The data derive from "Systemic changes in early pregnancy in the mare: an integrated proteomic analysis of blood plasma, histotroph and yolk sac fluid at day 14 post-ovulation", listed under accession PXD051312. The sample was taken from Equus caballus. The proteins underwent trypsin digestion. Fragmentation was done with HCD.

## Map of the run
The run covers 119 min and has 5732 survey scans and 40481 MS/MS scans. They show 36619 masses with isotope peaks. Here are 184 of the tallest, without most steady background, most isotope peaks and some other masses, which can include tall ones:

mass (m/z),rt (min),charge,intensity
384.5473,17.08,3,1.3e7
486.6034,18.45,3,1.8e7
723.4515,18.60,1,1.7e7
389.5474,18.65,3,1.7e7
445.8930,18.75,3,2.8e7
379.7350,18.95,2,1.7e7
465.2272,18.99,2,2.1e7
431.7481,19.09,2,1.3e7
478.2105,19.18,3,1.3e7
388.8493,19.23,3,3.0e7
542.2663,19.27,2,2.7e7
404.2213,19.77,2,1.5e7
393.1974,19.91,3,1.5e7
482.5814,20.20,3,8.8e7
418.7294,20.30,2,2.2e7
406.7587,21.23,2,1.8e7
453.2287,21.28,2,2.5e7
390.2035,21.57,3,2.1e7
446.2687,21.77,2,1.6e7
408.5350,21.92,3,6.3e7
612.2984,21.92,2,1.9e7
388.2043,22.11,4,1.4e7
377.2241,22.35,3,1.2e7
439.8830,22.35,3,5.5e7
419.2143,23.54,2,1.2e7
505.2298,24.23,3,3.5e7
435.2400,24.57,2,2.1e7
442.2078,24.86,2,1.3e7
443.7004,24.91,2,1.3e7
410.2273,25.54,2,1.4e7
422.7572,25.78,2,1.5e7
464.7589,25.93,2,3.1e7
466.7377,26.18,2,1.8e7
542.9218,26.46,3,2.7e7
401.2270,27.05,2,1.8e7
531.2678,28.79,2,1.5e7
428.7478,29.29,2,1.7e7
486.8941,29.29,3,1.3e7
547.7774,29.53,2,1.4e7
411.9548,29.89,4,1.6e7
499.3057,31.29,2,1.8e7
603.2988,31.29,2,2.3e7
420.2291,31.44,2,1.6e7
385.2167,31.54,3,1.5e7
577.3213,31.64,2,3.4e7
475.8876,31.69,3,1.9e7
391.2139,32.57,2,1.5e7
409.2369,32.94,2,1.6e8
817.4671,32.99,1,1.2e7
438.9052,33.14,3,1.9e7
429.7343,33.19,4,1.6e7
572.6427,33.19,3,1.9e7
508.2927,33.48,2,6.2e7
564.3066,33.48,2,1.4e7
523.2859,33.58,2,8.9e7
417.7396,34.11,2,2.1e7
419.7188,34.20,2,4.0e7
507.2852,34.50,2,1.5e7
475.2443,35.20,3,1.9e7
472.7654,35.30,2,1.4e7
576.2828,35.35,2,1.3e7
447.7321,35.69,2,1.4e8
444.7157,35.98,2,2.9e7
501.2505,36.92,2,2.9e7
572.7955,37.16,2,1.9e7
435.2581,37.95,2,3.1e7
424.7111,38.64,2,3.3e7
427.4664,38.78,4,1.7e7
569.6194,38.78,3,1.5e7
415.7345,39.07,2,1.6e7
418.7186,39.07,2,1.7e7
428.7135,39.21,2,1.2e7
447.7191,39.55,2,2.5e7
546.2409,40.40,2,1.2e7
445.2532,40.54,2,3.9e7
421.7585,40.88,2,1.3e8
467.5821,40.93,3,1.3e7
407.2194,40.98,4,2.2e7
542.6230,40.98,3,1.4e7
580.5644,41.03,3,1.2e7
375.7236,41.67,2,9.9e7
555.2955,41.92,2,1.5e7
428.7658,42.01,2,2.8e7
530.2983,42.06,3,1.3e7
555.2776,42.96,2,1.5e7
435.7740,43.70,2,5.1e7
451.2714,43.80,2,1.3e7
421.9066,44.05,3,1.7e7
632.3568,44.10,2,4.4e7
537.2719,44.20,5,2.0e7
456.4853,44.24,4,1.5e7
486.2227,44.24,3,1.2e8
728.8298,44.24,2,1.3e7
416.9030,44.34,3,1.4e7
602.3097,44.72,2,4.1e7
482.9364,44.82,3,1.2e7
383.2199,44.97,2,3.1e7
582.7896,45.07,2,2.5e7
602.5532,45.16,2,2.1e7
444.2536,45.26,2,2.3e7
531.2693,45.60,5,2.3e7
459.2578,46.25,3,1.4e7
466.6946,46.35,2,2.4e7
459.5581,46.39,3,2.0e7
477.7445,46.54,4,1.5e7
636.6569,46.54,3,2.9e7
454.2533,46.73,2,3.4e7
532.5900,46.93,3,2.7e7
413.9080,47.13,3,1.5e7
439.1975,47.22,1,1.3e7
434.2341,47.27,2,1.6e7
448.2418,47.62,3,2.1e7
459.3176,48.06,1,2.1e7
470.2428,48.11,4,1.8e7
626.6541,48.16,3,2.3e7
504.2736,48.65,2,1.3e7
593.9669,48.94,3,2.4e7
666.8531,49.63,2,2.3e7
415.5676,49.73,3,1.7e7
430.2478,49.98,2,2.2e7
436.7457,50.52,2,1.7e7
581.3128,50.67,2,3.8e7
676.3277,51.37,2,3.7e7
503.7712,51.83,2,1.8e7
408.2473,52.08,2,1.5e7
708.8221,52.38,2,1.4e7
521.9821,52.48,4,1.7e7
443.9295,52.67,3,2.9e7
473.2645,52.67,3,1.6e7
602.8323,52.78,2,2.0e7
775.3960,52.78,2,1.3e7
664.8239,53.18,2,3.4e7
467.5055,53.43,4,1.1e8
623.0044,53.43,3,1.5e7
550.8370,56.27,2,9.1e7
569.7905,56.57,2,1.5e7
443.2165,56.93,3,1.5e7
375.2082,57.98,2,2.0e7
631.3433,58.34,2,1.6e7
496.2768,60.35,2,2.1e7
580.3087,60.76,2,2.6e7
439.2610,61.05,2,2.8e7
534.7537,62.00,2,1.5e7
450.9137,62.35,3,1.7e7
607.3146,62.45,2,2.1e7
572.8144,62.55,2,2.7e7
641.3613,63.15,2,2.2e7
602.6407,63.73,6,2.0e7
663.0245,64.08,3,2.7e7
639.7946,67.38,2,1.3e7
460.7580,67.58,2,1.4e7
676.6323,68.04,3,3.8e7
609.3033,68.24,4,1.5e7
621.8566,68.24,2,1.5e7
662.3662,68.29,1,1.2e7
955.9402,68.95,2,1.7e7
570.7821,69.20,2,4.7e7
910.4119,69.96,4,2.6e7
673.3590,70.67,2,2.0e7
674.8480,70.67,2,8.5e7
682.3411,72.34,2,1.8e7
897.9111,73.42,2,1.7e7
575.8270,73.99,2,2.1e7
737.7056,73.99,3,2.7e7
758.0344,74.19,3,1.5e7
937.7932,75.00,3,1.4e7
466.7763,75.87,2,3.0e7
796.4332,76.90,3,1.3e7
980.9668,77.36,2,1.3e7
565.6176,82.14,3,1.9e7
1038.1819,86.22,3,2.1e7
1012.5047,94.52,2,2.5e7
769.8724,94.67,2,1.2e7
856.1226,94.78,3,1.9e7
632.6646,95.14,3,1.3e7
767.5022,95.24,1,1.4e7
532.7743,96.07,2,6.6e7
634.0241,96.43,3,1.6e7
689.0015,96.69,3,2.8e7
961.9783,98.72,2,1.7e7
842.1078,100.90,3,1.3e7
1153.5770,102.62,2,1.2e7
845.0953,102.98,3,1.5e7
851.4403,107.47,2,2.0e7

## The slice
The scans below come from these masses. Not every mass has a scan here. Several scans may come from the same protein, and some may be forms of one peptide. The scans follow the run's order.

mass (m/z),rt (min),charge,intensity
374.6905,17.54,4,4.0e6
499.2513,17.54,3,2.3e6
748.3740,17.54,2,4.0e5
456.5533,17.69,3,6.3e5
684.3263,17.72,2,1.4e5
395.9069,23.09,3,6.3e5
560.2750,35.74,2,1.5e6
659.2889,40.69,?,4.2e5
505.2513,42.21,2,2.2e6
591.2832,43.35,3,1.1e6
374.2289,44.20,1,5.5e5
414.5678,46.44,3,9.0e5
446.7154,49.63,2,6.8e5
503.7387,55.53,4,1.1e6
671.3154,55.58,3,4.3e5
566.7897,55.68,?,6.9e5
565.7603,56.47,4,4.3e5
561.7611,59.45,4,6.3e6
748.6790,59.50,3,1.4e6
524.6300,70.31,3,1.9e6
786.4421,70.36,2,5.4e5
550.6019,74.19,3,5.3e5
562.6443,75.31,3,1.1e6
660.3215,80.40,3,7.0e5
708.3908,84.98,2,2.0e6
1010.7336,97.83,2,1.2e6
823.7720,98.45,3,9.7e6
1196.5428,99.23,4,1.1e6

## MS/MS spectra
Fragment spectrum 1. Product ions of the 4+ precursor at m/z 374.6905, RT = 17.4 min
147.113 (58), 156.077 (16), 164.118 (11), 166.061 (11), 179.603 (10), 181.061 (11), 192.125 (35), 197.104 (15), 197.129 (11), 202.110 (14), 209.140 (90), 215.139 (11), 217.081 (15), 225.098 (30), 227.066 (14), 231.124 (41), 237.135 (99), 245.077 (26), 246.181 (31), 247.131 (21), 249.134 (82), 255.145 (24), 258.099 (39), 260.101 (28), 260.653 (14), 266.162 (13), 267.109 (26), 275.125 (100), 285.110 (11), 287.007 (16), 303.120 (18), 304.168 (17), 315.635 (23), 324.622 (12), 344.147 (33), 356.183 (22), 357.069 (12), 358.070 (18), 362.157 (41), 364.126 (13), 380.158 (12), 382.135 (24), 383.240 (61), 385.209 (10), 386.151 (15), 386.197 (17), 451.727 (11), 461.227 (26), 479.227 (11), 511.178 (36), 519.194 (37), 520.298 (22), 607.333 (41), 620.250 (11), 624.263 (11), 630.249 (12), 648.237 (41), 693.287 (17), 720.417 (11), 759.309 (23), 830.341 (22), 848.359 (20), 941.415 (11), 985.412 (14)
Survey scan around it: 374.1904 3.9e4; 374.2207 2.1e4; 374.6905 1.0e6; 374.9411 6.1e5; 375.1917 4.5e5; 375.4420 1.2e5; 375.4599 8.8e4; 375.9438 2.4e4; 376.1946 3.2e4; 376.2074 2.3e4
Possible peptides:
* KHHEDEISHHVK, 99%
From: ATPase inhibitor, mitochondrial (ATP5IF1, F6ZXT0)
Matched peaks:
- y1, 147.11
- y3^2+, 192.13
- y2, 246.18
- b2-17, 249.13
- y4^2+, 260.65
- b2, 266.16
- y5^2+, 304.17
- b5-17^2+, 315.64
- internal SHH-18, 344.15
- internal SHH, 362.16
- internal HED-18, 364.13
- b6-17^2+, 380.16
- internal HED, 382.14
- y3, 383.24
- b3-18, 385.21
- b3-17, 386.20
- internal SHHV, 461.23
- internal HEDE, 511.18
- internal HHED, 519.19
- y4, 520.30
- y5, 607.33
- y6, 720.42
- b6-17, 759.31

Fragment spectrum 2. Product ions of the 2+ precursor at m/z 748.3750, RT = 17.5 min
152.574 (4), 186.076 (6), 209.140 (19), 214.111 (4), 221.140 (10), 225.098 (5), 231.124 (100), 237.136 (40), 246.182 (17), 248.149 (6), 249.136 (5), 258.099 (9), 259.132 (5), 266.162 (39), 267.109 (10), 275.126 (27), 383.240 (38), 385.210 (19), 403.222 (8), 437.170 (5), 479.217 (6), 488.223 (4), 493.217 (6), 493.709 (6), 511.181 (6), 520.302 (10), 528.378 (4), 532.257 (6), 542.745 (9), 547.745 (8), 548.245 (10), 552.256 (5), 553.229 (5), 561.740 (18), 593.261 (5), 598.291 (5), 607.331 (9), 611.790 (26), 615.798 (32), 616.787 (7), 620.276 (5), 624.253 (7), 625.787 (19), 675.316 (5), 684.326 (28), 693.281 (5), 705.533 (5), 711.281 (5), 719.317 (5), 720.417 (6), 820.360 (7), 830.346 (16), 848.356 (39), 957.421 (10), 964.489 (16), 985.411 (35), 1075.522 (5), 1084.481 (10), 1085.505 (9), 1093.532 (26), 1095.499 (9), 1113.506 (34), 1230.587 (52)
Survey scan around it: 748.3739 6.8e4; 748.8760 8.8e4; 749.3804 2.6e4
The same neutral mass as scan 1, in a different charge state and at about the same time. Recurring here: that scan's b2, y2, y3, y4, y5 and y6.
Possible peptides:
* KHHEDEISHHVK, 99%
From: ATPase inhibitor, mitochondrial (ATP5IF1, F6ZXT0)
Matched peaks:
- internal HV-28, 209.14
- internal SH, 225.10
- internal HV, 237.14
- y2, 246.18
- b2-18, 248.15
- b2-17, 249.14
- b2, 266.16
- internal HE, 267.11
- internal HH, 275.13
- y3, 383.24
- b3-18, 385.21
- b3, 403.22
- internal HEDE, 511.18
- y4, 520.30
- b4, 532.26
- b9-18^2+, 548.25
- y5, 607.33
- y10^2+, 615.80
- b10-18^2+, 616.79
- b10^2+, 625.79
- b11^2+, 675.32
- y11^2+, 684.33
- y6, 720.42
- y8, 964.49
- y9-18, 1075.52
- y9, 1093.53
- b9-18, 1095.50
- b9, 1113.51
- y10, 1230.59

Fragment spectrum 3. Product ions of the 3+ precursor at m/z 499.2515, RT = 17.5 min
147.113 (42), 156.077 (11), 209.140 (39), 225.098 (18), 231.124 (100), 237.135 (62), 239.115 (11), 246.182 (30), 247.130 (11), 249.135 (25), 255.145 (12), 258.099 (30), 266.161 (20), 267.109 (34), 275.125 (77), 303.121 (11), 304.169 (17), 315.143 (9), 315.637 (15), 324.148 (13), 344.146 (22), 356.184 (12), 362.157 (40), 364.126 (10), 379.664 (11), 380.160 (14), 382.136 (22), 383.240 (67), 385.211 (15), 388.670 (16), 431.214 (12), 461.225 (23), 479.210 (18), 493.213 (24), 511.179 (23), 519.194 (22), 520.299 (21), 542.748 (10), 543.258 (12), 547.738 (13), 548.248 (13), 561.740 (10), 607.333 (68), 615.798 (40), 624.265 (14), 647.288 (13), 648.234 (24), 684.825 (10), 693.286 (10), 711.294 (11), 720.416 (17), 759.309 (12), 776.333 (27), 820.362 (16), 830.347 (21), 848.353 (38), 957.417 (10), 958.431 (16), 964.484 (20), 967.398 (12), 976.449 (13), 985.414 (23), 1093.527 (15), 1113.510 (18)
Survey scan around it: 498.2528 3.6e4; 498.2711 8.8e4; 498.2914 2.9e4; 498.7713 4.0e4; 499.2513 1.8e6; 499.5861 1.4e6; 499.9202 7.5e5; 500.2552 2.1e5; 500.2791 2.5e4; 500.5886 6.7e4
The same neutral mass as scan 1, at another charge and at about the same time. Shared peaks include scan 1's b2, y1, y2, y3, y4, y5, y5^2+ and y6.
Possible peptides:
* KHHEDEISHHVK, 99%
From: ATPase inhibitor, mitochondrial (ATP5IF1, F6ZXT0)
Matched peaks:
- y1, 147.11
- internal HV-28, 209.14
- internal SH, 225.10
- internal HV, 237.14
- internal HE-28, 239.12
- y2, 246.18
- internal HH-28, 247.13
- b2-17, 249.14
- b2, 266.16
- internal HE, 267.11
- internal HH, 275.13
- y5^2+, 304.17
- b5-18^2+, 315.14
- b5-17^2+, 315.64
- b5^2+, 324.15
- internal SHH-18, 344.15
- internal SHH, 362.16
- internal HED-18, 364.13
- b6-18^2+, 379.66
- b6-17^2+, 380.16
- internal HED, 382.14
- y3, 383.24
- b3-18, 385.21
- b6^2+, 388.67
- internal SHHV, 461.23
- internal HEDE, 511.18
- internal HHED, 519.19
- y4, 520.30
- b9-18^2+, 548.25
- y5, 607.33
- y10^2+, 615.80
- b5, 647.29
- y6, 720.42
- b6-17, 759.31
- b6, 776.33
- b8-18, 958.43
- y8, 964.48
- b8, 976.45
- y9, 1093.53
- b9, 1113.51

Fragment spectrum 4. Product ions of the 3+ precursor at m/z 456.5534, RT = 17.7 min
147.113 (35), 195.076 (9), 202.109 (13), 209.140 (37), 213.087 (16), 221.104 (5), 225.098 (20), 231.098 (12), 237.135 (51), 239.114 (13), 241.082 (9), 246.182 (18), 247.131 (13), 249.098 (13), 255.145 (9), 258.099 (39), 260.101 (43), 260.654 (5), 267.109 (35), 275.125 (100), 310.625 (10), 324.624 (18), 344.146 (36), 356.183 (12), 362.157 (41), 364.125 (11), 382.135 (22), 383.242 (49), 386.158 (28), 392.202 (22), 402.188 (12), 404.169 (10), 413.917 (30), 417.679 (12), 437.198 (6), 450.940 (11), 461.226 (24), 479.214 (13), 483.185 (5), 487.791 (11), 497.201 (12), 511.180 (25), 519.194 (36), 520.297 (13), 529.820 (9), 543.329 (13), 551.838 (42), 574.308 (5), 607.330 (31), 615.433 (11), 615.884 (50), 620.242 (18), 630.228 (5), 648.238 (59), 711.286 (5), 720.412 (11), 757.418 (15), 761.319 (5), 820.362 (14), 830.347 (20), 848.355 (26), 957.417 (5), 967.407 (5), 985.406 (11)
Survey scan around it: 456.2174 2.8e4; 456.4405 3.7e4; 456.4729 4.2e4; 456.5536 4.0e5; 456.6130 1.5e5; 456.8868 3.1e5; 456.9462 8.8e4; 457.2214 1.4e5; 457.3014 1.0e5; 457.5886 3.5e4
Compared with scan 3, the neutral mass is about 128.09 Da lighter. Recurring here: scan 3's y1, y2, y3, y4, y5 and y6. Moved by the same mass, divided by the ion's charge: that scan's b5 to 519.19 (b4 here), b5^2+ to 260.10 (b4^2+ here), b6 to 648.24 (b5 here), b6^2+ to 324.62 (b5^2+ here), b8 to 848.36 (b7 here).
Possible peptides:
* HHEDEISHHVK, 99%
From: ATPase inhibitor, mitochondrial (ATP5IF1, F6ZXT0)
Matched peaks:
- y1, 147.11
- internal HV-28, 209.14
- internal SH, 225.10
- internal HV, 237.14
- internal HE-28, 239.11
- y2, 246.18
- a2, 247.13
- internal HE-18, 249.10
- b4^2+, 260.10
- y4^2+, 260.65
- internal HE, 267.11
- b2, 275.13
- b5^2+, 324.62
- internal SHH-18, 344.15
- internal SHH, 362.16
- internal HED-18, 364.13
- internal HED, 382.14
- y3, 383.24
- b3-18, 386.16
- b3, 404.17
- internal SHHV, 461.23
- internal HEDE, 511.18
- b4, 519.19
- y4, 520.30
- y5, 607.33
- a5, 620.24
- b5-18, 630.23
- b5, 648.24
- y6, 720.41
- b6, 761.32
- a7, 820.36
- b7-18, 830.35
- b7, 848.36
- a8, 957.42
- b8-18, 967.41
- b8, 985.41

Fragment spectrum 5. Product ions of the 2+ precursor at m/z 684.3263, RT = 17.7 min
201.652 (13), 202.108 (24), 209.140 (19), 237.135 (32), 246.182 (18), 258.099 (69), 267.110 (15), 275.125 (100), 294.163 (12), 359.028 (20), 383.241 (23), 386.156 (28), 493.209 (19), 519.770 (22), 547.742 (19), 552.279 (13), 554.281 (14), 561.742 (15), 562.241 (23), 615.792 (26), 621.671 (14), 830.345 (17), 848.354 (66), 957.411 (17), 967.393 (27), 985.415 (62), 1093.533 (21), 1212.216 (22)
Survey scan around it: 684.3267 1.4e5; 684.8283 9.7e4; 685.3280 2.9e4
Same neutral mass as scan 4, in a different charge state and at about the same time. Shared peaks include scan 4's b2, b7, b8, y2 and y3.
Possible peptides:
* HHEDEISHHVK, 98%
From: ATPase inhibitor, mitochondrial (ATP5IF1, F6ZXT0)
Matched peaks:
- internal HV-28, 209.14
- internal HV, 237.14
- y2, 246.18
- internal HE, 267.11
- b2, 275.13
- y3, 383.24
- b3-18, 386.16
- b8^2+, 493.21
- b9^2+, 561.74
- y10^2+, 615.79
- b7-18, 830.35
- b7, 848.35
- b8-18, 967.39
- b8, 985.42
- y9, 1093.53

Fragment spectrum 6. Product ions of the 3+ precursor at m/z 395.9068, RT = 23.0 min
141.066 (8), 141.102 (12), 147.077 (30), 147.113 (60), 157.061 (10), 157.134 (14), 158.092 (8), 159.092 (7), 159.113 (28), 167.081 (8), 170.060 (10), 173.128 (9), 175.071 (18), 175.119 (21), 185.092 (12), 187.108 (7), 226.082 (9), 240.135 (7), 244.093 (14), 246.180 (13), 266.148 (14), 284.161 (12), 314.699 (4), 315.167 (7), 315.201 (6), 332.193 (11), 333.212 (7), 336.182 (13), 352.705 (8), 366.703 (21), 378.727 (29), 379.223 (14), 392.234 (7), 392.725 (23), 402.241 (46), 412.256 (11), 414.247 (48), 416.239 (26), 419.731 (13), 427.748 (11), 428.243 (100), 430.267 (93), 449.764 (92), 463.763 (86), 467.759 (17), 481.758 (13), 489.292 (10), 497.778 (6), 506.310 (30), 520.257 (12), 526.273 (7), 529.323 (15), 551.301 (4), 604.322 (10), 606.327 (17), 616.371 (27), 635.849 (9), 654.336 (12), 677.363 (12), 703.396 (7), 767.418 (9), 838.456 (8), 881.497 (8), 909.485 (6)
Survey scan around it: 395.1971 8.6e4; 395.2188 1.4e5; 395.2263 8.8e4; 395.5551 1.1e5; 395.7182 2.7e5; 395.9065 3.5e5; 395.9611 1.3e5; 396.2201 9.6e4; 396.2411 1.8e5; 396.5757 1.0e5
Possible peptides:
* RTREQLAALK, 99%
From: ATPase inhibitor, mitochondrial (ATP5IF1, F6ZXT0)
Matched peaks:
- y1, 147.11
- b5^2+, 336.18
- b6^2+, 392.73
- b7-17^2+, 419.73
- b7^2+, 428.24
- b8^2+, 463.76
- b4-17, 526.27
- b5-17, 654.34
- b6-17, 767.42
- b7-17, 838.46
- b8-17, 909.49

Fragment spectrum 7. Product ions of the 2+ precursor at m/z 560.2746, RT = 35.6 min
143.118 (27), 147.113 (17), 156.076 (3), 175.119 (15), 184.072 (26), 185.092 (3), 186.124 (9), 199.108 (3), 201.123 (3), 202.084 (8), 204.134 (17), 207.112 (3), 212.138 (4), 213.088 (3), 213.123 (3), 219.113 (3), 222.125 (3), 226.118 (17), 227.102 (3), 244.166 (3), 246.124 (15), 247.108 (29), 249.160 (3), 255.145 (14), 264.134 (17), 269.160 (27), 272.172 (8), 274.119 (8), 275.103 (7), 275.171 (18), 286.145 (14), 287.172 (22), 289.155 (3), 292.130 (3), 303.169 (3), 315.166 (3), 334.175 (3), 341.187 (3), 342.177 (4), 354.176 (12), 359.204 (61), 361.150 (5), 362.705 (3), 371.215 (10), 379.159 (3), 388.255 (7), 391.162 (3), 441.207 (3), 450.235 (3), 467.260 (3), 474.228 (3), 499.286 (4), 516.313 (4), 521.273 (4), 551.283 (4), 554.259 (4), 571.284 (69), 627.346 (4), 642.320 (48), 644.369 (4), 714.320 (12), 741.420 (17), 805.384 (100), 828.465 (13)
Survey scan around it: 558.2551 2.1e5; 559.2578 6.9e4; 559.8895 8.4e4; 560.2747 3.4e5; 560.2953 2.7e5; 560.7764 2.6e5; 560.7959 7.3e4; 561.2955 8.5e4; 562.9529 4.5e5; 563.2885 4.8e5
Possible peptides:
* GSGIYAPDSPR, 99%
From: Pantetheinase (VNN1, F6Z129)
Matched peaks:
- y1, 175.12
- b3-18, 184.07
- internal SP, 185.09
- b3, 202.08
- internal PD, 213.09
- y2-17, 255.15
- y2, 272.17
- y5^2+, 286.15
- a4, 287.17
- b4, 315.17
- internal GIY, 334.18
- y3-17, 342.18
- y3, 359.20
- y4, 474.23
- y5-17, 554.26
- y5, 571.28
- y6, 642.32
- y7, 805.38

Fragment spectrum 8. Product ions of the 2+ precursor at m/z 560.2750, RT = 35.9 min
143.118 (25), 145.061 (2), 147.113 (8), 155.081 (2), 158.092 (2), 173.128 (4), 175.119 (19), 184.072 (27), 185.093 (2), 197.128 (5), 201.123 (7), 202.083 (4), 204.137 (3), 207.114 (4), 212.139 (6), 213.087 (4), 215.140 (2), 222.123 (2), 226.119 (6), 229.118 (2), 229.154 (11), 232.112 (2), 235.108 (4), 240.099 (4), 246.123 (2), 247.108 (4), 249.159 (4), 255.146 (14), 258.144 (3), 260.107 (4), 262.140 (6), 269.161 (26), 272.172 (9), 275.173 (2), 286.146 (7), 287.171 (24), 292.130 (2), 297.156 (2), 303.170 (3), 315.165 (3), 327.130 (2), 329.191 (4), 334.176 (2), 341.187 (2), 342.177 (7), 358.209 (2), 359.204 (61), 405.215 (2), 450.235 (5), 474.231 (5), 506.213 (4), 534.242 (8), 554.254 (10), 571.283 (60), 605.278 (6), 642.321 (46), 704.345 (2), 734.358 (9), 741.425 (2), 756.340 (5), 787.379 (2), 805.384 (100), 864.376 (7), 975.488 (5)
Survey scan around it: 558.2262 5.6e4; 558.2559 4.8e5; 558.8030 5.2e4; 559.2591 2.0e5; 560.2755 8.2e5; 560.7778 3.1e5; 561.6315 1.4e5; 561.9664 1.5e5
Same precursor as scan 7 and at about the same time. Shared peaks include that scan's y1, y2, y3, y4, y5, y5^2+, y6 and y7.
Possible peptides:
* GSGIYAPDSPR, 99%
From: Pantetheinase (VNN1, F6Z129)
Matched peaks:
- b2, 145.06
- y1-17, 158.09
- y1, 175.12
- b3-18, 184.07
- internal SP, 185.09
- b3, 202.08
- internal YA-28, 207.11
- internal PD, 213.09
- internal YA, 235.11
- y2-17, 255.15
- internal SGI, 258.14
- y2, 272.17
- y5^2+, 286.15
- a4, 287.17
- b4-18, 297.16
- b4, 315.17
- internal GIY, 334.18
- y3-17, 342.18
- y3, 359.20
- internal GIYA, 405.22
- y4, 474.23
- y5-17, 554.25
- y5, 571.28
- y6, 642.32
- y7-18, 787.38
- y7, 805.38
- y9, 975.49

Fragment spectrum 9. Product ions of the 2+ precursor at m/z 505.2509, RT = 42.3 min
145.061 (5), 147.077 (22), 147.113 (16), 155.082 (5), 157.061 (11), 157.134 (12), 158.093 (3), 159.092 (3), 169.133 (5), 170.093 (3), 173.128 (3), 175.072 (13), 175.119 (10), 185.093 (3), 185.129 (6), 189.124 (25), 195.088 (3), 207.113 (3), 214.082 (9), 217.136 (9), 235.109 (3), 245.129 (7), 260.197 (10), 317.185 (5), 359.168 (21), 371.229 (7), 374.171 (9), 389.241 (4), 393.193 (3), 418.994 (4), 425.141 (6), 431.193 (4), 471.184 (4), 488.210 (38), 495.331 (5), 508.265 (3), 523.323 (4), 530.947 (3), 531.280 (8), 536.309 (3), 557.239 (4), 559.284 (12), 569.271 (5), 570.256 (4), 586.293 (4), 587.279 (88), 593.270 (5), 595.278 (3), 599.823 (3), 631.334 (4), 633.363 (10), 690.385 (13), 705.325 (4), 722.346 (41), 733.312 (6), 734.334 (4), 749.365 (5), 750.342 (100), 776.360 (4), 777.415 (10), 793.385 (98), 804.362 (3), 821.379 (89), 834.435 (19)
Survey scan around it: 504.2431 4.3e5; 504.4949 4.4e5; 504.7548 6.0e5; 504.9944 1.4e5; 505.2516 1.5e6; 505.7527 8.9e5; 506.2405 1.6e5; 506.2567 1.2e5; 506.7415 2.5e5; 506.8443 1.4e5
Possible peptides:
* RSDEVYALG, 99%
From: Pantetheinase (VNN1, F6Z129)
Matched peaks:
- internal AL-28, 157.13
- internal AL, 185.13
- y2, 189.12
- internal YA-28, 207.11
- internal YA, 235.11
- b3, 359.17
- b4-17, 471.18
- b4, 488.21
- a5, 559.28
- b5-18, 569.27
- b5-17, 570.26
- b5, 587.28
- a6, 722.35
- b6-17, 733.31
- b6, 750.34
- a7, 793.39
- b7, 821.38

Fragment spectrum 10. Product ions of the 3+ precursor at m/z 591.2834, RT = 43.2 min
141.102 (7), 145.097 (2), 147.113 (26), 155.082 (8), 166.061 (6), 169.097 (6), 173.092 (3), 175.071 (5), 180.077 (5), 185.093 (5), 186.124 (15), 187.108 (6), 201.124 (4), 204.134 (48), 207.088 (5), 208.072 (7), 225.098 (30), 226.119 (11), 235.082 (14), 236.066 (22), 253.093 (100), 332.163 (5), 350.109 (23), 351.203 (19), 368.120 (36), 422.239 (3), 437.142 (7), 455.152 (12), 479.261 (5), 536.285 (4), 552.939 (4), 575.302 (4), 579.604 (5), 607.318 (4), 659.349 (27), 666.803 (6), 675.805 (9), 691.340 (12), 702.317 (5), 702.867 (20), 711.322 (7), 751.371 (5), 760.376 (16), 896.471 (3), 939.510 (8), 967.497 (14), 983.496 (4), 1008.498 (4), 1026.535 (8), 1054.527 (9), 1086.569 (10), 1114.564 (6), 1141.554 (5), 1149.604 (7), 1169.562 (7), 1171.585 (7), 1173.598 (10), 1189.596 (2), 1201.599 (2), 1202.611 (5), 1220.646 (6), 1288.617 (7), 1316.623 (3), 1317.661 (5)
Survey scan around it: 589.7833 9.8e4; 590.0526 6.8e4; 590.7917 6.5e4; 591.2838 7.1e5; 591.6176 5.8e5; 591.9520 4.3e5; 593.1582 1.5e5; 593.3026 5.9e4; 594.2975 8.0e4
Possible peptides:
* DHDSPAGSIREAGGAFGK, 99%
From: ATPase inhibitor, mitochondrial (ATP5IF1, F6ZXT0)
Matched peaks:
- internal PA-28, 141.10
- y1, 147.11
- internal PA, 169.10
- internal SP, 185.09
- y2-18, 186.12
- y2-17, 187.11
- internal SI, 201.12
- y2, 204.13
- a2, 225.10
- internal PAG, 226.12
- b2-18, 235.08
- b2, 253.09
- b3-18, 350.11
- y3, 351.20
- b3, 368.12
- y4, 422.24
- b4-18, 437.14
- b4, 455.15
- y5, 479.26
- y6, 536.29
- y17^3+, 552.94
- y12^2+, 575.30
- y7, 607.32
- y14^2+, 659.35
- b14-18^2+, 666.80
- b14^2+, 675.81
- b15-18^2+, 702.32
- y15^2+, 702.87
- b15^2+, 711.32
- y16-18^2+, 751.37
- y16^2+, 760.38
- y12, 1149.60
- y13, 1220.65

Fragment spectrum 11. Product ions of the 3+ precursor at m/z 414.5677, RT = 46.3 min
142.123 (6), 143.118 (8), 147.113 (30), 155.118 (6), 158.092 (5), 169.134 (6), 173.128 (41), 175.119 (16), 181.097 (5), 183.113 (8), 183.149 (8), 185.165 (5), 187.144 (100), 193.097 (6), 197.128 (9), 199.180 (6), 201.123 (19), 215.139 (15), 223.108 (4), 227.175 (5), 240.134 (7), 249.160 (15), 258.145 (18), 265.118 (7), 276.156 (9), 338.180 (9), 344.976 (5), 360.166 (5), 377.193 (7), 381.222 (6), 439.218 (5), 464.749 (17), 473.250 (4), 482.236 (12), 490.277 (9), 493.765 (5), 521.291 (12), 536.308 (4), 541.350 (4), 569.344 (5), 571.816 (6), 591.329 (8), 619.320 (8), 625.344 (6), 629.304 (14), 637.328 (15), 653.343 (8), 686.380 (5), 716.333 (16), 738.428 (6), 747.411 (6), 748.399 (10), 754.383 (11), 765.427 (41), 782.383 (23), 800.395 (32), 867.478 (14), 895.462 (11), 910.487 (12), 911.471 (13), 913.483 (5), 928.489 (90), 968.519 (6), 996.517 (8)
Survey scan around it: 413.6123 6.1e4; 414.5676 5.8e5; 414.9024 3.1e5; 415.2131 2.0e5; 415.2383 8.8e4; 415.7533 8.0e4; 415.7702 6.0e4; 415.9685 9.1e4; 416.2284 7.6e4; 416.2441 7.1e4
Possible peptides:
* VTLYGRLYEK, 99%
From: Pantetheinase (VNN1, F6Z129)
Matched peaks:
- y1, 147.11
- a2, 173.13
- b2-18, 183.11
- b2, 201.12
- y2-18, 258.15
- y2, 276.16
- internal YGR, 377.19
- y3, 439.22
- y7^2+, 464.75
- internal LYGR, 490.28
- y8^2+, 521.29
- y9^2+, 571.82
- y6-18, 747.41
- y6-17, 748.40
- y6, 765.43
- y7-18, 910.49
- y7-17, 911.47
- y7, 928.49

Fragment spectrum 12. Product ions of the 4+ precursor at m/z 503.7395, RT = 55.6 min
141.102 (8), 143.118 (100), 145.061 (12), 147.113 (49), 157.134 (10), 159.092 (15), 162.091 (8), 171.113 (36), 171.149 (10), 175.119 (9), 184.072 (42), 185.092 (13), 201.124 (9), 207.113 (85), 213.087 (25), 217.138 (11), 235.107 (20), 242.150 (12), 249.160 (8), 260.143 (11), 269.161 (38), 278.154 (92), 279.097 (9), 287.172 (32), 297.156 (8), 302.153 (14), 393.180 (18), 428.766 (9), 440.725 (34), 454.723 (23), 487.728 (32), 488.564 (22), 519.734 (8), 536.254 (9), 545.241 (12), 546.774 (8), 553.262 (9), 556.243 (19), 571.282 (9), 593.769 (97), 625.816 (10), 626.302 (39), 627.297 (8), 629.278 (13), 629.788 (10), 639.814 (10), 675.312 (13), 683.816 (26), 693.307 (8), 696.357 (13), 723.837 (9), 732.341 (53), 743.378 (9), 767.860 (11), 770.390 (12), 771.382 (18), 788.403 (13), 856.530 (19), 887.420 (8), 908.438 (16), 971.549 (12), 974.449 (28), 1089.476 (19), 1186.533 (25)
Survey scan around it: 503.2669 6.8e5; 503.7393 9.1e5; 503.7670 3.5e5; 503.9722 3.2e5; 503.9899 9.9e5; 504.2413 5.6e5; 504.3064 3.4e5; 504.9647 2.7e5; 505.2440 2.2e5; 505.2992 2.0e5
Possible peptides:
* GSGIYAPDSPRAFHYDMK, 99%
From: Pantetheinase (VNN1, F6Z129)
Matched peaks:
- b2, 145.06
- y1, 147.11
- b3-18, 184.07
- y2-18, 260.14
- y2, 278.15
- b4-18, 297.16
- y3, 393.18
- y12^3+, 488.56
- y4, 556.24
- y10^2+, 626.30
- y11^2+, 683.82
- y5, 693.31
- y12^2+, 732.34
- y13^2+, 767.86

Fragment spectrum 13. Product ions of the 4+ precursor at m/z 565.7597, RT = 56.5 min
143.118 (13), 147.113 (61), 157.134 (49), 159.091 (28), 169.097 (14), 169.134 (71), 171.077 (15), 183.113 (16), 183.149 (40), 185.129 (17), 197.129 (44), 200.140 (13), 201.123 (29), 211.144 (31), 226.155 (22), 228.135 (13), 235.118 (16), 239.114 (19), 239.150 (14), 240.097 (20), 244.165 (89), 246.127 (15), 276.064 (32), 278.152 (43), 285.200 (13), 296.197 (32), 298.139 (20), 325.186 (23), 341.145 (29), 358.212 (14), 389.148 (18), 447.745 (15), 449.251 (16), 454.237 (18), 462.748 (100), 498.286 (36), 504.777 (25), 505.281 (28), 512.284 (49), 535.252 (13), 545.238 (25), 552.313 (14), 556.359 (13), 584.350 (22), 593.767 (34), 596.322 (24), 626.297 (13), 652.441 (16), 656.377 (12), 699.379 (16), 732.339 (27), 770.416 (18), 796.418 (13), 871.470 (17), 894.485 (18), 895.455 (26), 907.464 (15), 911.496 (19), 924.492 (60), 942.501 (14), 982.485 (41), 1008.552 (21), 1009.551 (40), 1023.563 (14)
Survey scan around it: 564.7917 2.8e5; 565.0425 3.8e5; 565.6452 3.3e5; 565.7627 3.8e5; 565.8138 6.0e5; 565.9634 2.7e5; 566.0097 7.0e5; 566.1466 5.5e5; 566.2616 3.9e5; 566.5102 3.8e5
Against scan 12, the neutral mass is about 248.08 Da heavier. The peaks in common include that scan's y1, y2, y10^2+ and y12^2+.
Possible peptides:
* M[+15.9949]TGSGIYAPDSPRAFHYDMK, 60%
* anything else, 40%
From: Pantetheinase (VNN1, F6Z129), if the peptide is right
Matched peaks:
- y1, 147.11
- y2, 278.15
- b6-18, 545.24
- y10^2+, 626.30
- y12^2+, 732.34

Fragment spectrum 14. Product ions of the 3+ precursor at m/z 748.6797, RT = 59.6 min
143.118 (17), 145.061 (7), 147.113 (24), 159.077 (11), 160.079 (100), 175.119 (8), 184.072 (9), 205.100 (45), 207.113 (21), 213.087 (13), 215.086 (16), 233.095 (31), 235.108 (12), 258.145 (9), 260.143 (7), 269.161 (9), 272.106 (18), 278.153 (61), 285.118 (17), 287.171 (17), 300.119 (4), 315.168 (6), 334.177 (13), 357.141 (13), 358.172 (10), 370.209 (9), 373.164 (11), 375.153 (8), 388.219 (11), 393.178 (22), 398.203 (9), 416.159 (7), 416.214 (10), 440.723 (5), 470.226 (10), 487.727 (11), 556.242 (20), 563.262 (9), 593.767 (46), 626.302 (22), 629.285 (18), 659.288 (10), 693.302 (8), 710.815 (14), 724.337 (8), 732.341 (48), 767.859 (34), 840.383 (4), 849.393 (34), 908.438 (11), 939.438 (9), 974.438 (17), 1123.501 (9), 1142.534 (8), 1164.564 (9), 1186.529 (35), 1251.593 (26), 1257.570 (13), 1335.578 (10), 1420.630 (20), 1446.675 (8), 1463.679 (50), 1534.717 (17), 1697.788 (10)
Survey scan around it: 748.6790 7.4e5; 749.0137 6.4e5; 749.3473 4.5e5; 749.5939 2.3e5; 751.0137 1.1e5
Relative to scan 12, the neutral mass is about 232.09 Da heavier. Shared peaks include that scan's y1, y2, y3, y4, y5, y10^2+, y12^2+ and y13^2+.
Possible peptides:
* MTGSGIYAPDSPRAFHYDMK, 99%
From: Pantetheinase (VNN1, F6Z129)
Matched peaks:
- internal GS, 145.06
- y1, 147.11
- internal TG, 159.08
- a2, 205.10
- internal YA-28, 207.11
- internal PD, 213.09
- b2-18, 215.09
- b2, 233.10
- internal YA, 235.11
- internal SGI, 258.15
- y2-18, 260.14
- b3-18, 272.11
- y2, 278.15
- internal PDS, 300.12
- internal GSGI, 315.17
- internal GIY, 334.18
- y3, 393.18
- b5-18, 416.16
- y4, 556.24
- y10^2+, 626.30
- y5, 693.30
- y12^2+, 732.34
- y13^2+, 767.86
- y14^2+, 849.39
- y9, 1164.56
- y10, 1251.59
- y12, 1463.68
- y13, 1534.72
- y14, 1697.79

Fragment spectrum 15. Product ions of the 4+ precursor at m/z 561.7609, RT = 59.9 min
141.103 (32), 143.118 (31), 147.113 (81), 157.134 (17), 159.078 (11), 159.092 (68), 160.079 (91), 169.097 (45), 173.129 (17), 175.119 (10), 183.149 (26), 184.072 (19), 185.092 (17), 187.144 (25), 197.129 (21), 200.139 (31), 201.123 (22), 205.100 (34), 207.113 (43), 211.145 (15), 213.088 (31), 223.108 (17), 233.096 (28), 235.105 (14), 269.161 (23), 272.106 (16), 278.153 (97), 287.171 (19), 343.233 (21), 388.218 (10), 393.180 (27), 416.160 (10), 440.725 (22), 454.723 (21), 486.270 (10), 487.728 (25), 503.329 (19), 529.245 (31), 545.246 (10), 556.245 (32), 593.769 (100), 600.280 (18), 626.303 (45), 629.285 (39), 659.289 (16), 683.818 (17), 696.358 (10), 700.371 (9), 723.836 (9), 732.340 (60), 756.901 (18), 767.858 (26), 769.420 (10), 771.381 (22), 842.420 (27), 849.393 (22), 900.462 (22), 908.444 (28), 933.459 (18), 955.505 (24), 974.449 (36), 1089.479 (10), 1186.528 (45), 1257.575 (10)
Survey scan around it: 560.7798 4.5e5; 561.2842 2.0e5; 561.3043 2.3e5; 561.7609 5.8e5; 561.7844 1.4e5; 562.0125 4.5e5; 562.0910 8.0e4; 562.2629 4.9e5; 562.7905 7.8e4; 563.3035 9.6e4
The same neutral mass as scan 14, in a different charge state and at about the same time. The peaks in common include that scan's y1, y2, y3, y4, y10^2+, y12^2+, y13^2+ and y14^2+.
Possible peptides:
* MTGSGIYAPDSPRAFHYDMK, 99%
From: Pantetheinase (VNN1, F6Z129)
Matched peaks:
- y1, 147.11
- a2, 205.10
- b2, 233.10
- b3-18, 272.11
- y2, 278.15
- y3, 393.18
- b5-18, 416.16
- b6-18, 529.25
- y4, 556.25
- y10^2+, 626.30
- y11^2+, 683.82
- y12-17^2+, 723.84
- y12^2+, 732.34
- y13^2+, 767.86
- y14^2+, 849.39

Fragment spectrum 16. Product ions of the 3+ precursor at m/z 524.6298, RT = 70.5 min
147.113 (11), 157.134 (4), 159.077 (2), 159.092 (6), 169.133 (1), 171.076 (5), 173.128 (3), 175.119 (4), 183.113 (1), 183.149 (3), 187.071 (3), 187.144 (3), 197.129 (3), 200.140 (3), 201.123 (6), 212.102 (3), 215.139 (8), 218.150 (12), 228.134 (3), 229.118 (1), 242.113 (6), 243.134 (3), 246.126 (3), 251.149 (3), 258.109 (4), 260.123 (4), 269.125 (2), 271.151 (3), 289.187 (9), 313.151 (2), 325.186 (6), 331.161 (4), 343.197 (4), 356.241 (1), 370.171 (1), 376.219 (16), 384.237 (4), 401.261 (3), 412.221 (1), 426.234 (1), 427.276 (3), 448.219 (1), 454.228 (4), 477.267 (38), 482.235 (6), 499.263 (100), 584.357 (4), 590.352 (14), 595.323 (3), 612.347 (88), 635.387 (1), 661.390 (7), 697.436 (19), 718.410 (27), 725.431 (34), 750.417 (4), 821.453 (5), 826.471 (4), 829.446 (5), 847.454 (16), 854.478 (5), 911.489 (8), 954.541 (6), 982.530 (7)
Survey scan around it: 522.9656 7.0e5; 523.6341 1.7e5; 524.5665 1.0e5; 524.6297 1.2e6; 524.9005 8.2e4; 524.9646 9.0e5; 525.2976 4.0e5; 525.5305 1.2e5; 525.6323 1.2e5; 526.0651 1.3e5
Possible peptides:
* RNLDLLEGAITSAAK, 99%
From: Pantetheinase (VNN1, F6Z129)
Matched peaks:
- y1, 147.11
- internal SA, 159.08
- internal EG, 187.07
- internal IT-28, 187.14
- internal IT-18, 197.13
- y2-18, 200.14
- y2-17, 201.12
- internal IT, 215.14
- y2, 218.15
- internal NL, 228.13
- internal LD, 229.12
- internal TSA-18, 242.11
- internal LE, 243.13
- internal EGA, 258.11
- internal TSA, 260.12
- b2, 271.15
- y3, 289.19
- internal TSAA, 331.16
- internal GAIT, 343.20
- a3, 356.24
- y4, 376.22
- b3, 384.24
- y5, 477.27
- b4-17, 482.24
- b4, 499.26
- y6, 590.35
- b5-17, 595.32
- b5, 612.35
- y7, 661.39
- a6, 697.44
- y8, 718.41
- b6, 725.43
- y9-18, 829.45
- y9, 847.45
- b7, 854.48
- b8, 911.49
- a9, 954.54
- b9, 982.53

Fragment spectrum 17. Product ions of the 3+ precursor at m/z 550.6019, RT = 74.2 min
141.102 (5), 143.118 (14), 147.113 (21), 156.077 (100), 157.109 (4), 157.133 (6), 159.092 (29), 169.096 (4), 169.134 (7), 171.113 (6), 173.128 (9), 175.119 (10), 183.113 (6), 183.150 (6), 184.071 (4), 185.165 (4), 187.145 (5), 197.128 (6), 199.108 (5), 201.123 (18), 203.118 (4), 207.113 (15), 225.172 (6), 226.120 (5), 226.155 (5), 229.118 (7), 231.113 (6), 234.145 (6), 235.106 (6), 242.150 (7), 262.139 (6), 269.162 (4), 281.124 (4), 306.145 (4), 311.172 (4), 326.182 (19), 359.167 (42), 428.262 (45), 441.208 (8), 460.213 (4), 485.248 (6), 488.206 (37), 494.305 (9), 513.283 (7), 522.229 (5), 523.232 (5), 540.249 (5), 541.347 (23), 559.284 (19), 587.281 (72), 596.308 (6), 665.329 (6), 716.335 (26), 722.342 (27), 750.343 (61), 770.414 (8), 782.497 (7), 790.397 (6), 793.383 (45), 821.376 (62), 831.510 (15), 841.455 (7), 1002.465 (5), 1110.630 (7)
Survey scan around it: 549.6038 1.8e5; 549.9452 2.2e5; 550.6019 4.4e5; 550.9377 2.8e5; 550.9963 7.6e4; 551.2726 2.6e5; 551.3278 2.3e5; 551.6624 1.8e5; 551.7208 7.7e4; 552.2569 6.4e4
Relative to scan 9, the neutral mass is about 640.30 Da heavier. Shared peaks include that scan's b3, b4, b5, b6 and b7.
Possible peptides:
* RSDEVYALGAFDGLH, 99%
From: Pantetheinase (VNN1, F6Z129)
Matched peaks:
- internal LG-28, 143.12
- y1, 156.08
- internal LG, 171.11
- internal EV-28, 201.12
- internal YA-28, 207.11
- internal EV, 229.12
- internal YA, 235.11
- internal ALG, 242.15
- y2, 269.16
- y3, 326.18
- b3, 359.17
- y4, 441.21
- a4, 460.21
- b4, 488.21
- a5, 559.28
- b5, 587.28
- y7, 716.34
- a6, 722.34
- b6, 750.34
- a7, 793.38
- b7, 821.38

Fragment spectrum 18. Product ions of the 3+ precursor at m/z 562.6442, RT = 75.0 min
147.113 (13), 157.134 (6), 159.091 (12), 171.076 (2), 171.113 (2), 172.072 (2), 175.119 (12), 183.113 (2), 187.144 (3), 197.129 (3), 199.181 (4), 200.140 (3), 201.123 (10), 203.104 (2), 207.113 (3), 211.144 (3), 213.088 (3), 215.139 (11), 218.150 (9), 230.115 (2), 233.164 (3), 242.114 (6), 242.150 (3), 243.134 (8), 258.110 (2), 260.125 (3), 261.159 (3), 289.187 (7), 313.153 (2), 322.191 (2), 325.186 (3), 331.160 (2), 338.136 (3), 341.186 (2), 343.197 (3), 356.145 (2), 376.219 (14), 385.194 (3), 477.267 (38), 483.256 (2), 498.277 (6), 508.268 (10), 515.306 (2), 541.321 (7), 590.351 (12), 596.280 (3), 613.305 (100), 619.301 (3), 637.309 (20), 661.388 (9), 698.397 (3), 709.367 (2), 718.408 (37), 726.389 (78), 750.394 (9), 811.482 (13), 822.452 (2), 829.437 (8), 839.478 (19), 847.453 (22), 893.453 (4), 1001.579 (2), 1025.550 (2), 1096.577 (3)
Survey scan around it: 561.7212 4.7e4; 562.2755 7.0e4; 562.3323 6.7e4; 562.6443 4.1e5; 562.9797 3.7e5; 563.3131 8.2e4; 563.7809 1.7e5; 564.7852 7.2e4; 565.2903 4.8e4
Against scan 16, the neutral mass is about 114.04 Da heavier. Shared peaks include scan 16's y2, y3, y4, y5, y6, y7, y8 and y9. Moved by the same mass: scan 16's b2 to 385.19 (b3 here), b3 to 498.28 (b4 here), b4 to 613.31 (b5 here), b5 to 726.39 (b6 here), b6 to 839.48 (b7 here).
Possible peptides:
* NRNLDLLEGAITSAAK, 99%
From: Pantetheinase (VNN1, F6Z129)
Matched peaks:
- y1, 147.11
- internal IT-28, 187.14
- internal IT-18, 197.13
- y2-18, 200.14
- y2-17, 201.12
- internal IT, 215.14
- y2, 218.15
- internal SAA, 230.12
- internal TSA-18, 242.11
- internal GAI, 242.15
- internal LE, 243.13
- internal EGA, 258.11
- internal TSA, 260.13
- y3, 289.19
- y7-18^2+, 322.19
- internal TSAA, 331.16
- internal GAIT, 343.20
- y4, 376.22
- b3, 385.19
- y5, 477.27
- b4, 498.28
- y6, 590.35
- b5-17, 596.28
- b5, 613.31
- y7, 661.39
- a6, 698.40
- b6-17, 709.37
- y8, 718.41
- b6, 726.39
- a7, 811.48
- b7-17, 822.45
- y9-18, 829.44
- b7, 839.48
- y9, 847.45
- b10, 1096.58

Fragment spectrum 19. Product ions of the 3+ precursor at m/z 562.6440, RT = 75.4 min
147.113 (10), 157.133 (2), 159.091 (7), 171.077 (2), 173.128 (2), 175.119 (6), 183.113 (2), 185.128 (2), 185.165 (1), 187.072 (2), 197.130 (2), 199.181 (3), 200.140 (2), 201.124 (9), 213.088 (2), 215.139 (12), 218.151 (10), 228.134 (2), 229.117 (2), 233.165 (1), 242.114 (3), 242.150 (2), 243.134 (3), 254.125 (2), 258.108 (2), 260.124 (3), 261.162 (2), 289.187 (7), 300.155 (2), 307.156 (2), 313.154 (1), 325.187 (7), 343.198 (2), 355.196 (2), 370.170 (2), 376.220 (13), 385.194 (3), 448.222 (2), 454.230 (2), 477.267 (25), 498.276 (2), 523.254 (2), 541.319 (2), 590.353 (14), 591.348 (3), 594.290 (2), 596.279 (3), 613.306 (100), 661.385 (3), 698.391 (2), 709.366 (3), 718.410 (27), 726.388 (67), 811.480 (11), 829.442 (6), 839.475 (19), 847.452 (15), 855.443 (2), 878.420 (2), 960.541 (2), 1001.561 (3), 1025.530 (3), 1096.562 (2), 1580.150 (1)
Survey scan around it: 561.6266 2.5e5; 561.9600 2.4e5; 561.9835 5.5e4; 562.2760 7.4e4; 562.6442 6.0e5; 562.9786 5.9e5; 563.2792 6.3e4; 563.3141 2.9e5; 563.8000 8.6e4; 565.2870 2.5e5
Same precursor as scan 18 and at about the same time. The peaks in common include that scan's y2, y3, y4, y5, y6, y7, y8 and y9.
Possible peptides:
* NRNLDLLEGAITSAAK, 99%
From: Pantetheinase (VNN1, F6Z129)
Matched peaks:
- y1, 147.11
- internal AI-28, 157.13
- internal AI, 185.13
- internal EG, 187.07
- internal IT-18, 197.13
- y2-18, 200.14
- y2-17, 201.12
- internal IT, 215.14
- y2, 218.15
- internal NL, 228.13
- internal LD, 229.12
- internal TSA-18, 242.11
- internal GAI, 242.15
- internal LE, 243.13
- b2-17, 254.13
- internal EGA, 258.11
- internal TSA, 260.12
- y3, 289.19
- internal LEG, 300.16
- b5^2+, 307.16
- internal GAIT, 343.20
- y4, 376.22
- b3, 385.19
- y5, 477.27
- b4, 498.28
- y6, 590.35
- b5-17, 596.28
- b5, 613.31
- y7, 661.39
- a6, 698.39
- b6-17, 709.37
- y8, 718.41
- b6, 726.39
- a7, 811.48
- y9-18, 829.44
- b7, 839.48
- y9, 847.45
- y10, 960.54
- b9, 1025.53
- b10, 1096.56

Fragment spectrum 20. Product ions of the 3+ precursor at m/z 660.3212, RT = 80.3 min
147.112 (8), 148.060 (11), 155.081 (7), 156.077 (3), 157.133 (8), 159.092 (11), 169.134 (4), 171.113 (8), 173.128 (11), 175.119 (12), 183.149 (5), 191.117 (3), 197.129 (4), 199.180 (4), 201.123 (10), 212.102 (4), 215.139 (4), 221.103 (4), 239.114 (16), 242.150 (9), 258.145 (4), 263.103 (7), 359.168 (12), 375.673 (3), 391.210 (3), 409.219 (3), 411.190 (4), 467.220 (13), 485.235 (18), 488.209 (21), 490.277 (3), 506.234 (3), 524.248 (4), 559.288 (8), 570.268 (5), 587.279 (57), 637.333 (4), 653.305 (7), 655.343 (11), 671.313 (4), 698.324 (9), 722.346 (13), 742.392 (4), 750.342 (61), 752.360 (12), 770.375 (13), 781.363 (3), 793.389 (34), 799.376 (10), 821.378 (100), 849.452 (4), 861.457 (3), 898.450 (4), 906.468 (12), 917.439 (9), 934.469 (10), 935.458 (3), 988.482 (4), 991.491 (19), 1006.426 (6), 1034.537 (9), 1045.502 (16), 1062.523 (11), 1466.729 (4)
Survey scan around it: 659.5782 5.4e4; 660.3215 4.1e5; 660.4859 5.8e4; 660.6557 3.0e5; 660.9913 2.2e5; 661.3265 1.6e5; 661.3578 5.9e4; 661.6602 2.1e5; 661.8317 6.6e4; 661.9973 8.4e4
Compared with scan 17, the neutral mass is about 329.16 Da heavier. The peaks in common include that scan's b3, b4, b5, b6 and b7. Shifted by that mass: that scan's y1 to 485.24 (y4 here), y3 to 655.34 (y6 here), y4 to 770.38 (y7 here), y7 to 1045.50 (y10 here).
Possible peptides:
* RSDEVYALGAFDGLHTVE, 99%
From: Pantetheinase (VNN1, F6Z129)
Matched peaks:
- y1, 148.06
- internal LG, 171.11
- internal TV-28, 173.13
- internal TV, 201.12
- internal HT-18, 221.10
- internal HT, 239.11
- internal ALG, 242.15
- internal FD, 263.10
- b3, 359.17
- b6^2+, 375.67
- internal GLHT, 409.22
- b7^2+, 411.19
- y4-18, 467.22
- y4, 485.24
- b4, 488.21
- a5, 559.29
- b5, 587.28
- y6-18, 637.33
- y6, 655.34
- a6, 722.35
- b6, 750.34
- y7-18, 752.36
- y7, 770.38
- a7, 793.39
- b7, 821.38
- a8, 906.47
- y8, 917.44
- b8, 934.47
- y9, 988.48
- b9, 991.49
- y10, 1045.50
- b10, 1062.52

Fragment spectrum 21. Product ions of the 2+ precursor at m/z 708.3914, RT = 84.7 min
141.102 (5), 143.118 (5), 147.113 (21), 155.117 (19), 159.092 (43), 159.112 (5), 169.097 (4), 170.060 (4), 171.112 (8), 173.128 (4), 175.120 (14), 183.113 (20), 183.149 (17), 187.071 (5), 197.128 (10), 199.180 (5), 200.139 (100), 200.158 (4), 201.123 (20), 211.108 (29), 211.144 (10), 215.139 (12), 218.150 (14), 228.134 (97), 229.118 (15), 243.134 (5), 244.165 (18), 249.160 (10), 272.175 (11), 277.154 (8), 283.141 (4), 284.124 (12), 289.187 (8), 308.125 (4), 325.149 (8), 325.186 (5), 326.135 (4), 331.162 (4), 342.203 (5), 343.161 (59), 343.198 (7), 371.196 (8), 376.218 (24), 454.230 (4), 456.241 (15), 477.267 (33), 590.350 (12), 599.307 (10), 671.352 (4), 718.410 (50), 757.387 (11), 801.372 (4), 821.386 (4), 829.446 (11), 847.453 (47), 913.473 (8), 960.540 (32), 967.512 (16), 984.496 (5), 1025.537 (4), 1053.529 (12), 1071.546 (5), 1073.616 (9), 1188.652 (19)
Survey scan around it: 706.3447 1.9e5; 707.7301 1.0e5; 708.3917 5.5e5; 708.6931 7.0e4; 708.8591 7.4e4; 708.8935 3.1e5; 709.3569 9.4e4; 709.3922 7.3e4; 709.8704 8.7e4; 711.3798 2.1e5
Relative to scan 16, the neutral mass is about 156.10 Da lighter. Recurring here: scan 16's y1, y2, y3, y4, y5, y6, y8 and y9. Moved by the same mass: scan 16's b3 to 228.13 (b2 here), b4 to 343.16 (b3 here), b5 to 456.24 (b4 here).
Possible peptides:
* NLDLLEGAITSAAK, 99%
From: Pantetheinase (VNN1, F6Z129)
Matched peaks:
- y1, 147.11
- internal EG, 187.07
- internal IT-18, 197.13
- a2, 200.14
- y2-17, 201.12
- b2-17, 211.11
- internal IT, 215.14
- y2, 218.15
- b2, 228.13
- internal LD, 229.12
- internal LE, 243.13
- y3, 289.19
- b3-18, 325.15
- b3-17, 326.14
- internal TSAA, 331.16
- internal LDL, 342.20
- b3, 343.16
- internal GAIT, 343.20
- y4, 376.22
- b4, 456.24
- y5, 477.27
- y6, 590.35
- y8, 718.41
- y9-18, 829.45
- y9, 847.45
- y10, 960.54
- y11, 1073.62
- y12, 1188.65

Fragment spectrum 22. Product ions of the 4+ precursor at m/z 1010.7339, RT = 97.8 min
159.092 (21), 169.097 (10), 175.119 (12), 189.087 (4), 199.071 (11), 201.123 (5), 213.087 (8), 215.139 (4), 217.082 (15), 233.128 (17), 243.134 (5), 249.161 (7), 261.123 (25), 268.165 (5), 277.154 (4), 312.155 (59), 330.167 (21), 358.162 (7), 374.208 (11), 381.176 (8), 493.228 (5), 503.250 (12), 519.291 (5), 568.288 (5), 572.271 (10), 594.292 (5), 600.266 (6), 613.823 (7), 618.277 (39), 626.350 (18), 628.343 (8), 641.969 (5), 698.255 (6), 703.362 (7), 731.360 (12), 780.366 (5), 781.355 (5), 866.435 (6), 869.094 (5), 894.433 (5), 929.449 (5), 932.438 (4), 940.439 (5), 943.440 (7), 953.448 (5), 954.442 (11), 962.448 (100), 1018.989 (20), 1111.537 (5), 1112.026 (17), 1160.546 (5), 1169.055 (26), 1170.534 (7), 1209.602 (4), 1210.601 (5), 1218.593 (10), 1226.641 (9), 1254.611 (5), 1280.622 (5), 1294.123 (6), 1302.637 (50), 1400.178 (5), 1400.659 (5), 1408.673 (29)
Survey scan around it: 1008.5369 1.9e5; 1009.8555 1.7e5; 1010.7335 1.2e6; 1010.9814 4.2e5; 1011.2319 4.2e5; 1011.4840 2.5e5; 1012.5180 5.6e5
Possible peptides:
* DTLYPYLEDIPDPAVNWIPC[+57.0215]NNPDRFGHTPVQER picked at isotope +1, 90%
From: Pantetheinase (VNN1, F6Z129)
Matched peaks:
- imm(W), 159.09
- internal PA, 169.10
- y1, 175.12
- a2, 189.09
- b2-18, 199.07
- internal PD, 213.09
- internal TL, 215.14
- b2, 217.08
- internal YP-28, 233.13
- internal LE, 243.13
- internal LY-28, 249.16
- internal YP, 261.12
- internal PAV, 268.17
- internal LY, 277.15
- b3-18, 312.16
- b3, 330.17
- internal LED, 358.16
- internal LYP, 374.21
- internal PDPA, 381.18
- b4, 493.23
- internal PYLE, 503.25
- internal PAVNW, 568.29
- b5-18, 572.27
- internal PDPAVN, 594.29
- y10^2+, 613.82
- internal PYLED, 618.28
- y5, 628.34
- y16^3+, 641.97
- internal PC[+57.0215]NNPD, 698.26
- internal PYLEDI, 731.36
- b7, 866.44
- y16-18^2+, 953.45
- y16^2+, 962.45
- y17^2+, 1018.99
- y18^2+, 1112.03
- y19-17^2+, 1160.55
- y19^2+, 1169.06
- y10-17, 1209.60
- y10-17 iso1, 1210.60
- y20^2+, 1218.59
- y10, 1226.64
- y22-17^2+, 1294.12
- y22^2+, 1302.64
- y24^2+, 1408.67

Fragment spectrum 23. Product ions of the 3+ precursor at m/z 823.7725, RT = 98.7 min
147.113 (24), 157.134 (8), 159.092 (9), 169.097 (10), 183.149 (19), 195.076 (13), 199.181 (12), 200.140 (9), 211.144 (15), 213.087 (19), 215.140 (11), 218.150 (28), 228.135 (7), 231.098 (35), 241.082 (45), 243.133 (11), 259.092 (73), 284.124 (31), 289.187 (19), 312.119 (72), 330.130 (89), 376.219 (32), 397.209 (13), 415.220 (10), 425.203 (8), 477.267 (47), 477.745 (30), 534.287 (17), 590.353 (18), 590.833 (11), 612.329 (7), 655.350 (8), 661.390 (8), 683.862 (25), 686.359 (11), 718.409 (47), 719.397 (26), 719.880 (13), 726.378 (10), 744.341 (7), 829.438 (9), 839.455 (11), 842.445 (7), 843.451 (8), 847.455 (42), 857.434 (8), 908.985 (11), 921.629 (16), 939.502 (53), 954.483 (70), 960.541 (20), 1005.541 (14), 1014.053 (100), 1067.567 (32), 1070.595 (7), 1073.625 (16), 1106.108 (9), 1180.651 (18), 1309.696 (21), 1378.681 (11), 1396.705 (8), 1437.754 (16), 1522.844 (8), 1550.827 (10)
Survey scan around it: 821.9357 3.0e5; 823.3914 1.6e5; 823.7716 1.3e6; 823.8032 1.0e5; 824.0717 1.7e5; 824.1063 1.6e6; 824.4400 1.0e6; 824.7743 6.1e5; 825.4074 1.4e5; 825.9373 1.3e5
Against scan 18, this peptide measures about 783.38 Da heavier. The peaks in common include scan 18's y2, y3, y4, y5, y6, y7, y8 and y9.
Possible peptides:
* EEALPLMNRNLDLLEGAITSAAK, 99%
From: Pantetheinase (VNN1, F6Z129)
Matched peaks:
- y1, 147.11
- internal LP-28, 183.15
- y2-18, 200.14
- internal LP, 211.14
- internal IT, 215.14
- y2, 218.15
- internal NL, 228.14
- a2, 231.10
- b2-18, 241.08
- internal LE, 243.13
- b2, 259.09
- y3, 289.19
- b3-18, 312.12
- b3, 330.13
- y4, 376.22
- y9-18^2+, 415.22
- b4-18, 425.20
- y5, 477.27
- y6, 590.35
- internal PLMNR, 612.33
- y7, 661.39
- y8, 718.41
- internal PLMNRN, 726.38
- y9-18, 829.44
- y9, 847.46
- y17^2+, 908.99
- y10, 960.54
- y19-17^2+, 1005.54
- y19^2+, 1014.05
- y20^2+, 1070.60
- y11, 1073.63
- y21^2+, 1106.11
- b12-18, 1378.68

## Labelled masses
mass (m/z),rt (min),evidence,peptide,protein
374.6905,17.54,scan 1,KHHEDEISHHVK,ATP5IF1
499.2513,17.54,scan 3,KHHEDEISHHVK,ATP5IF1
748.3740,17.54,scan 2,KHHEDEISHHVK,ATP5IF1
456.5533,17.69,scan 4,HHEDEISHHVK,ATP5IF1
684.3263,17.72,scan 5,HHEDEISHHVK,ATP5IF1
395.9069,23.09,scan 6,RTREQLAALK,ATP5IF1
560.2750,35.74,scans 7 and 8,GSGIYAPDSPR,VNN1
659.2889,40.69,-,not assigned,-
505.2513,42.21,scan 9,RSDEVYALG,VNN1
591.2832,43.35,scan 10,DHDSPAGSIREAGGAFGK,ATP5IF1
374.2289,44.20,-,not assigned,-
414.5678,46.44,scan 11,VTLYGRLYEK,VNN1
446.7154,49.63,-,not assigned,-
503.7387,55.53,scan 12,GSGIYAPDSPRAFHYDMK,VNN1
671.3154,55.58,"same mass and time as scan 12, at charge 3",GSGIYAPDSPRAFHYDMK,VNN1
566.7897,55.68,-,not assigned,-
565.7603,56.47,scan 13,M[+15.9949]TGSGIYAPDSPRAFHYDMK (uncertain),"VNN1, if the peptide is right"
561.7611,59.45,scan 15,MTGSGIYAPDSPRAFHYDMK,VNN1
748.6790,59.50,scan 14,MTGSGIYAPDSPRAFHYDMK,VNN1
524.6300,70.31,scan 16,RNLDLLEGAITSAAK,VNN1
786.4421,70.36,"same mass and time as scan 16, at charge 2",RNLDLLEGAITSAAK,VNN1
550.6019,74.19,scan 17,RSDEVYALGAFDGLH,VNN1
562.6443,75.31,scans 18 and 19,NRNLDLLEGAITSAAK,VNN1
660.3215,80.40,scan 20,RSDEVYALGAFDGLHTVE,VNN1
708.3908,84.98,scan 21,NLDLLEGAITSAAK,VNN1
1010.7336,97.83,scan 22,DTLYPYLEDIPDPAVNWIPC[+57.0215]NNPDRFGHTPVQER picked at isotope +1,VNN1
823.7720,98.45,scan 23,EEALPLMNRNLDLLEGAITSAAK,VNN1
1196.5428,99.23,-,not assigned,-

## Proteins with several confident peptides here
- Scans 1, 2, 3, 4, 5, 6 and 10: 4 peptides of ATPase inhibitor, mitochondrial (ATP5IF1, F6ZXT0). These scans cover residues 32-49 and 62-83 of its 108 residues.
- Scans 7, 8, 9, 11, 12, 14, 15, 16, 17, 18, 19, 20, 21, 22 and 23: 12 peptides of Pantetheinase (VNN1, F6Z129). These scans cover residues 48-70, 91-124, 275-294, 374-391 and 474-483 of its 516 residues. Scan 13 may belong here too.